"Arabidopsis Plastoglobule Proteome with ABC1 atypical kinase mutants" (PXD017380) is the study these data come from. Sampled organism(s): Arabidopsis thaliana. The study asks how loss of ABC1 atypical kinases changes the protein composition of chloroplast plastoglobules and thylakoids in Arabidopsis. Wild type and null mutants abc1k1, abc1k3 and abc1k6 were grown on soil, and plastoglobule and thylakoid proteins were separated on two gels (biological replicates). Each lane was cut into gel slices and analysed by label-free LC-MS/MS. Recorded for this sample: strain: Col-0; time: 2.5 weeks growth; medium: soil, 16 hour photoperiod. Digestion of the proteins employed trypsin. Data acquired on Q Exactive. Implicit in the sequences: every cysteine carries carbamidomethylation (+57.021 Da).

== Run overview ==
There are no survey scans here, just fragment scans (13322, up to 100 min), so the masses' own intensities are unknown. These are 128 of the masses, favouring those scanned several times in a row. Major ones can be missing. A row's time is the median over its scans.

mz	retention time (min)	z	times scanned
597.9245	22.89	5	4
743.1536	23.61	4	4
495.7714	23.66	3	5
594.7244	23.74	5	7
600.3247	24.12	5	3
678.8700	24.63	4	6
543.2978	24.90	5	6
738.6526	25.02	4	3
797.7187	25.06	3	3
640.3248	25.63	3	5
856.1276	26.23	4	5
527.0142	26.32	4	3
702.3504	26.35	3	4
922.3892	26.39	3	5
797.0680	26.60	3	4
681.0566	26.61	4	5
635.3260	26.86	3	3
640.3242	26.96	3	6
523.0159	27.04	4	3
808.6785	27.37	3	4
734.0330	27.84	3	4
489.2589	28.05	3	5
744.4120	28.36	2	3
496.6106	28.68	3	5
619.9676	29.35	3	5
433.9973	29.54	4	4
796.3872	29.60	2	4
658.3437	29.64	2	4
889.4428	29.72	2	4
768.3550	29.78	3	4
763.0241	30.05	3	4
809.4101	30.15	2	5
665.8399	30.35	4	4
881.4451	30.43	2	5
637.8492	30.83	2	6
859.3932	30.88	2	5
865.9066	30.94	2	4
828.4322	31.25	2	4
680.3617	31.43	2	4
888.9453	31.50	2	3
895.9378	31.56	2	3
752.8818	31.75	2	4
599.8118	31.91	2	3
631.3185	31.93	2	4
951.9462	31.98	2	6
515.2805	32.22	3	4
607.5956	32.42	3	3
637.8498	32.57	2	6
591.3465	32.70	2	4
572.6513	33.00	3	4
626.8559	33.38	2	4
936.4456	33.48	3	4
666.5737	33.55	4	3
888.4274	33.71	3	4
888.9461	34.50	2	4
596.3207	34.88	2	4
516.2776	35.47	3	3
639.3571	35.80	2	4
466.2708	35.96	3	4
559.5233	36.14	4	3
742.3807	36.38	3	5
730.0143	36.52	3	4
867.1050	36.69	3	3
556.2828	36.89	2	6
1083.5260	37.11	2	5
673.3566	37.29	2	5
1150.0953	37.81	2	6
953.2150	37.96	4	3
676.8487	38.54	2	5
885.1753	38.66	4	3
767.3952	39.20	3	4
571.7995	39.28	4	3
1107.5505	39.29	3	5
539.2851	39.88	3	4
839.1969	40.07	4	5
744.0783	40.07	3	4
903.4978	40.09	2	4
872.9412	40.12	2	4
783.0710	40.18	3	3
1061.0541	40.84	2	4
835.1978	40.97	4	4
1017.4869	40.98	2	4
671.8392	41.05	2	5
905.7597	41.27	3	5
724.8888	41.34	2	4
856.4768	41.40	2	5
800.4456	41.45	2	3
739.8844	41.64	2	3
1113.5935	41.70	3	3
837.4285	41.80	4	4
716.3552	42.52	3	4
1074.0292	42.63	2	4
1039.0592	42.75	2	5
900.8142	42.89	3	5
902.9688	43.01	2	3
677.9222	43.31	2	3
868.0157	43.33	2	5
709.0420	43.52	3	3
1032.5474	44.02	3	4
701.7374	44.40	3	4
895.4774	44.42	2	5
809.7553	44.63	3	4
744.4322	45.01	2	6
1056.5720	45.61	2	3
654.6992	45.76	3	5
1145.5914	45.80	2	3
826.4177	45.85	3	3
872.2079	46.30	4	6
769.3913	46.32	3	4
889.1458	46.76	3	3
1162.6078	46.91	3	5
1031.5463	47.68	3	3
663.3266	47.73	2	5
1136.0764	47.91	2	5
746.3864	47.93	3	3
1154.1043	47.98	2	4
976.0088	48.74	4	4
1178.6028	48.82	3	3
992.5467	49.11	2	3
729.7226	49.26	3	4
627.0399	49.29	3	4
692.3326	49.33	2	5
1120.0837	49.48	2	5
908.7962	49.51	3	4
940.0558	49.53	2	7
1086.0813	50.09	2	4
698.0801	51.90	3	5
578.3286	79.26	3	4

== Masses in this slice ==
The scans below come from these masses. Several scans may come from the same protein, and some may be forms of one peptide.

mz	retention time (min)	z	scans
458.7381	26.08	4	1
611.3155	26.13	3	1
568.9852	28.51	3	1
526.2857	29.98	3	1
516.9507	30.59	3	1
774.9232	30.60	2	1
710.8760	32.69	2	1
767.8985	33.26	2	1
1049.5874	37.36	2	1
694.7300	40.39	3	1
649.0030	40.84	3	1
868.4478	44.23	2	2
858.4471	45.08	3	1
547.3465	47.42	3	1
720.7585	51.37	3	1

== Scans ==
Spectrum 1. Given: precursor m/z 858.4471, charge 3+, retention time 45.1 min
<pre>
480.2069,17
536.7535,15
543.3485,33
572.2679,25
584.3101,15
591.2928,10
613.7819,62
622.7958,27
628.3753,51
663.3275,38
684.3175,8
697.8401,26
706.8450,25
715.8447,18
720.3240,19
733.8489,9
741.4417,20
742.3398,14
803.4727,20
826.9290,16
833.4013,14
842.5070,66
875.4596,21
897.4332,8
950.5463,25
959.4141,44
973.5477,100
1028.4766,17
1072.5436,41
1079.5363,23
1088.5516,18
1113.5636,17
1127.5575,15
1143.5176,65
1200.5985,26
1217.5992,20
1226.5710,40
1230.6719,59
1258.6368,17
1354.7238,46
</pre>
Ion assignments: 628.38 (y6), 741.44 (y7), 842.51 (y8), 973.55 (y9), 1230.67 (y12), 1258.64 (y24^2), 959.41 (b9), 480.21 (b9^2), 536.75 (b10^2), 1143.52 (b11), 572.27 (b11^2), 622.80 (b12^2), 715.84 (b14^2), 1200.60 (y23-NH3^2), 1079.54 (b11-CH4SO), 1226.57 (b12-H2O), 613.78 (b12-H2O^2), 663.33 (b13-H2O^2), 706.85 (b14-H2O^2)
Assignment: GVM(+15.99)M(+15.99)THGNVLATVSAVMTIVPDLGK
Assignment confidence: probable, 90%
Other contenders: none

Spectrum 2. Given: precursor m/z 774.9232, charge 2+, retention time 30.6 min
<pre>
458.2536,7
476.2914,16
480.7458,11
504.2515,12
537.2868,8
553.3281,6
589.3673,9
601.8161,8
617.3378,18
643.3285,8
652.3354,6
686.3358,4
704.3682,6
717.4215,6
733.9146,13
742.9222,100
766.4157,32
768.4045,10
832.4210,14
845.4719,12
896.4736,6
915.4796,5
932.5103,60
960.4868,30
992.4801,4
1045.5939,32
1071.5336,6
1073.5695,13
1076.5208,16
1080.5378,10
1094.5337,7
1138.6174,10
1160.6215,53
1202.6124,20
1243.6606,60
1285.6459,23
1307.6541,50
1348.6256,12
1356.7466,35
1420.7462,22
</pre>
Ion assignments: 589.37 (y5), 717.42 (y6), 845.47 (y7), 932.51 (y8), 1045.59 (y9), 1160.62 (y10), 1307.65 (y11), 1420.75 (y12), 504.25 (b4), 617.34 (b5), 704.37 (b6), 832.42 (b7), 960.49 (b8), 480.75 (b8^2), 1073.57 (b9), 537.29 (b9^2), 1202.61 (b10), 601.82 (b10^2), 652.34 (b11^2), 915.48 (y8-NH3), 1243.66 (y11-CH4SO), 1356.75 (y12-CH4SO), 1138.62 (b10-CH4SO), 1285.65 (b11-H2O), 643.33 (b11-H2O^2), 742.92 (precursor-CH4SO^2), 766.42 (precursor-NH3^2)
Assignment: KLM(+15.99)DISQQLETVK
Assignment confidence: secure, 99%
Other contenders: none

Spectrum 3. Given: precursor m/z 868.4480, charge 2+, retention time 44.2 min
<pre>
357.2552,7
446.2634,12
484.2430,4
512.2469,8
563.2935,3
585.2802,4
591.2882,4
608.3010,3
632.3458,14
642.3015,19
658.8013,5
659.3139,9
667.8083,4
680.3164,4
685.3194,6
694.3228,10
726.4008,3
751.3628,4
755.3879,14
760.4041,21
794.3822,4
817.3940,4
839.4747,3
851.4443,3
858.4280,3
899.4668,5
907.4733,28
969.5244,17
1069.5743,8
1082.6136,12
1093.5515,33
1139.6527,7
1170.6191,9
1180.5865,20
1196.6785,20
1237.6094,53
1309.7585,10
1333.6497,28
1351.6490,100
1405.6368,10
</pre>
Ion assignments: 446.26 (y4), 632.35 (y5), 760.40 (y7), 907.47 (y8), 1093.55 (y9), 1180.59 (y10), 1237.61 (y11), 1351.65 (y12), 1333.65 (y12-H2O)
Assignment: LSAINGSWFGAWGLEK
Assignment confidence: secure, 99%
Other contenders: none

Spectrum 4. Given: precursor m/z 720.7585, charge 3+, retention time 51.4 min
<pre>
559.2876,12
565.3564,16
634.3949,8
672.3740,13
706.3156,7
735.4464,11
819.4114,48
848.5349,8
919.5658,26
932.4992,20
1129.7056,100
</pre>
Ion assignments: 634.39 (y5), 735.45 (y6), 848.53 (y7), 919.57 (y8), 1129.71 (y10), 565.36 (y10^2), 819.41 (b8), 932.50 (b9), 559.29 (internal-PYAAGV)
Assignment: M(+15.99)IPYAAGVIVPLALTFLVQK
Assignment confidence: probable, 90%
Other contenders: none

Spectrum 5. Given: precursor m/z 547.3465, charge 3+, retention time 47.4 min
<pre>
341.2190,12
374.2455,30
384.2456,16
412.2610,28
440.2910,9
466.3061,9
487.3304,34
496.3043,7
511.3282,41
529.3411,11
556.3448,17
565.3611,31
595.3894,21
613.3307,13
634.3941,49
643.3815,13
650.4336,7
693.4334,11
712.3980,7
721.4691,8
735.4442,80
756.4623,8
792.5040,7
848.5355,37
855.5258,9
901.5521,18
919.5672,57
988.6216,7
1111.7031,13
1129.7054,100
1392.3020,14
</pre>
Compared with scan 4, this peptide measures about 520.24 Da lighter. Shared peaks include that scan's y5, y6, y7, y8, y10 and y10^2. Moved by the same mass: scan 4's b9 to 412.26 (b5 here).
Ion assignments: 374.25 (y3), 487.33 (y4), 634.39 (y5), 735.44 (y6), 848.54 (y7), 919.57 (y8), 1129.71 (y10), 565.36 (y10^2), 412.26 (b5), 511.33 (b6), 721.47 (b8), 792.50 (b9), 901.55 (y8-H2O), 1111.70 (y10-H2O), 556.34 (y10-H2O^2), 988.62 (b11-H2O), 341.22 (internal-LVQ)
Assignment: AAGVIVPLALTFLVQK
Assignment confidence: secure, 99%
Other contenders: none

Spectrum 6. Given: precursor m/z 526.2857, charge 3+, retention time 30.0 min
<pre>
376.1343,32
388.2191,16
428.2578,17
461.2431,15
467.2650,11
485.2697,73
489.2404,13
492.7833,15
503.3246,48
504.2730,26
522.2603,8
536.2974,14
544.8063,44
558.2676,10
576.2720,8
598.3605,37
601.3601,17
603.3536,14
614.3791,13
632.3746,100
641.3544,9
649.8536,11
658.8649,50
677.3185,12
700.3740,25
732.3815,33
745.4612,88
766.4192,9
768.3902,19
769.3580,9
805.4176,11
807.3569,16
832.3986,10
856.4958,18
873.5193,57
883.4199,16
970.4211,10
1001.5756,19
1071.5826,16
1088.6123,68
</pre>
Ion assignments: 632.37 (y5), 745.46 (y6), 873.52 (y7), 1001.58 (y8), 1088.61 (y9), 544.81 (y9^2), 658.86 (y11^2), 732.38 (y12^2), 489.24 (b4), 576.27 (b5), 832.40 (b7), 856.50 (y7-NH3), 428.26 (y7-H2O^2), 492.78 (y8-NH3^2), 1071.58 (y9-NH3), 536.30 (y9-NH3^2), 649.85 (y11-H2O^2), 558.27 (b5-H2O), 768.39 (b7-CH4SO), 461.24 (a4)
Assignment: LM(+15.99)DISQQLETVKR
Assignment confidence: secure, 99%
Other contenders: none

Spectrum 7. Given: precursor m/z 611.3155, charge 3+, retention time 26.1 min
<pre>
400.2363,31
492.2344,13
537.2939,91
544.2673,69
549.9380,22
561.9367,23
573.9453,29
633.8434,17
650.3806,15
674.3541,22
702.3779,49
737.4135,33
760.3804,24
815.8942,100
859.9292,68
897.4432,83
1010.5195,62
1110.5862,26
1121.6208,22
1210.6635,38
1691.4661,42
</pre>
Ion assignments: 400.24 (y3), 537.29 (y4), 650.38 (y5), 737.41 (y6), 897.44 (y7), 1010.52 (y8), 1210.66 (y10), 674.35 (y11^2), 760.38 (y13^2), 859.93 (y15^2), 815.89 (y14-NH3^2)
Assignment: LAQDGHTVICSIHQPR
Assignment confidence: secure, 99%
Other contenders: none

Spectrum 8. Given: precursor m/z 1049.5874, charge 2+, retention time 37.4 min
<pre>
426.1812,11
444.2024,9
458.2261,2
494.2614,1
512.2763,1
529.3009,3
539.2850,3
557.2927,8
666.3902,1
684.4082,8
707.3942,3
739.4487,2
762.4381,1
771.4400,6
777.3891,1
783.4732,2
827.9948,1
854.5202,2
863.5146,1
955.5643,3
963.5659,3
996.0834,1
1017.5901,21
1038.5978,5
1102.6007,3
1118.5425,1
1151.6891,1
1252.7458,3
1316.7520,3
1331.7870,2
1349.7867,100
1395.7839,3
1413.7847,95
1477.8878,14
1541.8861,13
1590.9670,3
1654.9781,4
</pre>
Ion assignments: 684.41 (y6), 783.47 (y7), 854.52 (y8), 955.56 (y9), 1102.60 (y10), 1316.75 (y12), 1413.78 (y13), 707.39 (y13^2), 1541.89 (y14), 771.44 (y14^2), 1654.98 (y15), 827.99 (y15^2), 863.51 (y16^2), 963.57 (y18^2), 444.20 (b5), 557.29 (b6), 666.39 (y6-H2O), 1038.60 (y10-CH4SO), 1151.69 (y11-CH4SO), 1349.79 (y13-CH4SO), 1395.78 (y13-H2O), 1477.89 (y14-CH4SO), 739.45 (y14-CH4SO^2), 762.44 (y14-H2O^2), 1590.97 (y15-CH4SO), 539.29 (b6-H2O), 529.30 (a6), 1017.59 (precursor-CH4SO^2)
Assignment: GDVTALKPTIM(+15.99)TAVPAILDR
Assignment confidence: secure, 99%
Other contenders: none

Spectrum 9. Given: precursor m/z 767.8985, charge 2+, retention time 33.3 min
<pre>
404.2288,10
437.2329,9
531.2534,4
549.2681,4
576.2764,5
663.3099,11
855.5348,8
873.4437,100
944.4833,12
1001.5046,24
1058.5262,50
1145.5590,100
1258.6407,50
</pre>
Ion assignments: 404.23 (y3), 576.28 (y5), 663.31 (y6), 873.44 (y8), 944.48 (y9), 1001.50 (y10), 1058.53 (y11), 1145.56 (y12), 1258.64 (y13)
Assignment: YLLSGGAPLSGDTQR
Assignment confidence: secure, 99%
Other contenders: none

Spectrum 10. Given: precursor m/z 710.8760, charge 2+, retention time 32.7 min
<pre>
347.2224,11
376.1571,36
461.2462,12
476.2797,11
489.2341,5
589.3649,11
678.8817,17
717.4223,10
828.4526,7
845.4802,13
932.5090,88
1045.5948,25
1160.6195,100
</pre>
Against scan 2, the neutral mass is about 128.09 Da lighter. Shared peaks include scan 2's y5, y6, y7, y8, y9 and y10. Shifted by that mass: that scan's b4 to 376.16 (b3 here), b5 to 489.23 (b4 here).
Ion assignments: 347.22 (y3), 476.28 (y4), 589.36 (y5), 717.42 (y6), 845.48 (y7), 932.51 (y8), 1045.59 (y9), 1160.62 (y10), 376.16 (b3), 489.23 (b4), 828.45 (y7-NH3), 461.25 (a4), 678.88 (precursor-CH4SO^2)
Assignment: LM(+15.99)DISQQLETVK
Assignment confidence: secure, 99%
Other contenders: none

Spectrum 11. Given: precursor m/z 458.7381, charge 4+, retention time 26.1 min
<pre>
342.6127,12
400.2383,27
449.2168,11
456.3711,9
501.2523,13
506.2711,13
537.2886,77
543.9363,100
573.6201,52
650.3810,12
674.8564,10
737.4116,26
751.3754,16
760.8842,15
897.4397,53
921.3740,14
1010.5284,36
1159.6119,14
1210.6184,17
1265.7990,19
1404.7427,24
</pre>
The same neutral mass as scan 7, at another charge and at about the same time. Shared peaks include that scan's y3, y4, y5, y6, y7 and y8.
Ion assignments: 400.24 (y3), 537.29 (y4), 650.38 (y5), 737.41 (y6), 897.44 (y7), 449.22 (y7^2), 1010.53 (y8), 1210.62 (y10), 1404.74 (y12), 573.62 (y15^3), 751.38 (y13-H2O^2)
Assignment: LAQDGHTVICSIHQPR
Assignment confidence: secure, 99%
Other contenders: none

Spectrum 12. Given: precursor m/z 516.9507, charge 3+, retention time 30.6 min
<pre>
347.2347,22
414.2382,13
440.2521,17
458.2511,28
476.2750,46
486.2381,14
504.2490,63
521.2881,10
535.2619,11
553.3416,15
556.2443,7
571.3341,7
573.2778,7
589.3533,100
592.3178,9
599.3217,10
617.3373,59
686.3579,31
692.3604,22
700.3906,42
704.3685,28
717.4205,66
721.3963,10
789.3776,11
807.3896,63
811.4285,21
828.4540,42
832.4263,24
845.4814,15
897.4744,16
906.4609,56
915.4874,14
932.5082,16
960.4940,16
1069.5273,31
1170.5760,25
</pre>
Same neutral mass as scan 2, at another charge and at about the same time. Shared peaks include that scan's b5, b6, b7, b8, y5, y6, y7 and y8.
Ion assignments: 347.23 (y3), 476.28 (y4), 589.35 (y5), 717.42 (y6), 845.48 (y7), 932.51 (y8), 504.25 (b4), 617.34 (b5), 704.37 (b6), 832.43 (b7), 960.49 (b8), 700.39 (y6-NH3), 828.45 (y7-NH3), 414.24 (y7-H2O^2), 915.49 (y8-NH3), 458.25 (y8-NH3^2), 440.25 (b4-CH4SO), 486.24 (b4-H2O), 553.34 (b5-CH4SO), 599.32 (b5-H2O), 686.36 (b6-H2O)
Assignment: KLM(+15.99)DISQQLETVK
Assignment confidence: secure, 99%
Other contenders: none
Apparently also in the isolation window: FDITYVDTNSDKK [z=3] - 692.36 (y6), 807.39 (y7), 906.46 (y8), 1069.53 (y9), 1170.58 (y10)

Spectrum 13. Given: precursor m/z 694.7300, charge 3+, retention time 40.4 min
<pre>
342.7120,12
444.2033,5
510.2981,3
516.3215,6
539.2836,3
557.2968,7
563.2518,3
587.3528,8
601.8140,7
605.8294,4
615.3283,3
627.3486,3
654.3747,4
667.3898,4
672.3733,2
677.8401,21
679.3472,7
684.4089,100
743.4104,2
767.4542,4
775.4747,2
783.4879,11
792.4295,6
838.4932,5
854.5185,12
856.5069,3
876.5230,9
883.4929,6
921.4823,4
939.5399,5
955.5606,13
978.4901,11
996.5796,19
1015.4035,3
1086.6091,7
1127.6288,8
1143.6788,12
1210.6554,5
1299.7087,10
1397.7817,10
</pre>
Against scan 8, the neutral mass is about 15.99 Da lighter. The peaks in common include that scan's b5, b6, y6, y7, y8 and y9. Shifted by that mass: that scan's y10 to 1086.61, y13 to 1397.78.
Ion assignments: 516.32 (y4), 587.35 (y5), 684.41 (y6), 342.71 (y6^2), 783.49 (y7), 854.52 (y8), 955.56 (y9), 1086.61 (y10), 1397.78 (y13), 444.20 (b5), 557.30 (b6), 883.49 (b9), 996.58 (b10), 1127.63 (b11), 1299.71 (b13), 539.28 (b6-H2O), 667.39 (b7-H2O), 1210.66 (b12-H2O), 605.83 (b12-H2O^2), 510.30 (internal-PAILD)
Assignment: GDVTALKPTIMTAVPAILDR
Assignment confidence: secure, 99%
Other contenders: none

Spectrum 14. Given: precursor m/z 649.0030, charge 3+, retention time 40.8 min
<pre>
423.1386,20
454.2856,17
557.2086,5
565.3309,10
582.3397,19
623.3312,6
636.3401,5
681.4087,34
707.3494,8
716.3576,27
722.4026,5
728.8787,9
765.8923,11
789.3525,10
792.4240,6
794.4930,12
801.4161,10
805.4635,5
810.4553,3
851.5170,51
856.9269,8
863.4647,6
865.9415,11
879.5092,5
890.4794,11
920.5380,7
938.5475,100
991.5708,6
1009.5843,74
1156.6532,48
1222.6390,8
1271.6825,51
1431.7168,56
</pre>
Ion assignments: 454.29 (y4), 582.34 (y5), 681.41 (y6), 794.49 (y7), 851.52 (y8), 938.55 (y9), 1009.58 (y10), 1156.65 (y11), 1271.68 (y12), 636.34 (y12^2), 1431.72 (y13), 716.36 (y13^2), 765.89 (y14^2), 801.42 (y15^2), 865.94 (y16^2), 789.35 (b7), 920.54 (y9-H2O), 991.57 (y10-H2O), 707.35 (y13-H2O^2), 856.93 (y16-H2O^2), 423.14 (internal-CDF)
Assignment: TLEAVCDFASGLVQIGHK
Assignment confidence: secure, 99%
Other contenders: none

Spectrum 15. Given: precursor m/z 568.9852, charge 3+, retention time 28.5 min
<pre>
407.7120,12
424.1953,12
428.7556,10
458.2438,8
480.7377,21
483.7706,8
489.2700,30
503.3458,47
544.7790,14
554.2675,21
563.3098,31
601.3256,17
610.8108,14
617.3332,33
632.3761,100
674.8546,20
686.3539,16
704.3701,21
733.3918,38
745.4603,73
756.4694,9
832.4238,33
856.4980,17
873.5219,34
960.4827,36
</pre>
Against scan 6, this peptide measures about 128.10 Da heavier. Recurring here: that scan's y5, y6 and y7. Shifted by that mass: scan 6's b4 to 617.33 (b5 here), b5 to 704.37 (b6 here), b7 to 960.48 (b8 here).
Ion assignments: 632.38 (y5), 745.46 (y6), 873.52 (y7), 617.33 (b5), 704.37 (b6), 832.42 (b7), 960.48 (b8), 480.74 (b8^2), 856.50 (y7-NH3), 428.76 (y7-NH3^2), 686.35 (b6-H2O), 407.71 (b7-H2O^2), 563.31 (precursor-NH3^3)
Assignment: KLM(+15.99)DISQQLETVKR
Assignment confidence: probable, 90%
Other contenders: none

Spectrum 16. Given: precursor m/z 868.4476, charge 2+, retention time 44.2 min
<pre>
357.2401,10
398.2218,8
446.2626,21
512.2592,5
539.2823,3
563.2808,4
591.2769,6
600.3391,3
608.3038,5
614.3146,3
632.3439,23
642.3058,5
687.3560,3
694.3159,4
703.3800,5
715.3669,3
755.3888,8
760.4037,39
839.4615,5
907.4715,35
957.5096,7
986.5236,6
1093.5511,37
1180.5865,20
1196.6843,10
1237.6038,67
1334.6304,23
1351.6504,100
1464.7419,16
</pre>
Same precursor as scan 3 and at about the same time. Shared peaks include that scan's y4, y5, y7, y8, y9, y10, y11 and y12.
Ion assignments: 446.26 (y4), 632.34 (y5), 703.38 (y6), 760.40 (y7), 907.47 (y8), 1093.55 (y9), 1180.59 (y10), 1237.60 (y11), 1351.65 (y12), 1464.74 (y13), 1334.63 (y12-NH3), 539.28 (b6-NH3)
Assignment: LSAINGSWFGAWGLEK
Assignment confidence: secure, 99%
Other contenders: none

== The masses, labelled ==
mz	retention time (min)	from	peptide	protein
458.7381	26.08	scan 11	LAQDGHTVICSIHQPR	ABCG7
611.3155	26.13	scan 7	LAQDGHTVICSIHQPR	ABCG7
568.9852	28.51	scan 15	KLM(+15.99)DISQQLETVKR	LACS9
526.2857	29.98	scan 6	LM(+15.99)DISQQLETVKR	LACS9
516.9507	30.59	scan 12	KLM(+15.99)DISQQLETVK	LACS9
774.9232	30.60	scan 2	KLM(+15.99)DISQQLETVK	LACS9
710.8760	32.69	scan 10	LM(+15.99)DISQQLETVK	LACS9
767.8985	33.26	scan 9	YLLSGGAPLSGDTQR	LACS9
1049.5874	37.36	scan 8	GDVTALKPTIM(+15.99)TAVPAILDR	LACS9
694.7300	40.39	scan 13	GDVTALKPTIMTAVPAILDR	LACS9
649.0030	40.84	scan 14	TLEAVCDFASGLVQIGHK	LACS9
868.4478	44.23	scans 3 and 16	LSAINGSWFGAWGLEK	LACS9
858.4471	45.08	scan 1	GVM(+15.99)M(+15.99)THGNVLATVSAVMTIVPDLGK	LACS9
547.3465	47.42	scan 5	AAGVIVPLALTFLVQK	LACS9
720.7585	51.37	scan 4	M(+15.99)IPYAAGVIVPLALTFLVQK	LACS9

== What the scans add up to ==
- Scans 1, 2, 3, 4, 5, 6, 8, 9, 10, 12, 13, 14, 15 and 16: 11 peptides of Long chain acyl-CoA synthetase 9, chloroplastic (LACS9, Q9CAP8). These scans cover residues 1-20, 112-129, 191-204, 262-286, 336-355, 383-398 and 419-433 of its 691 residues.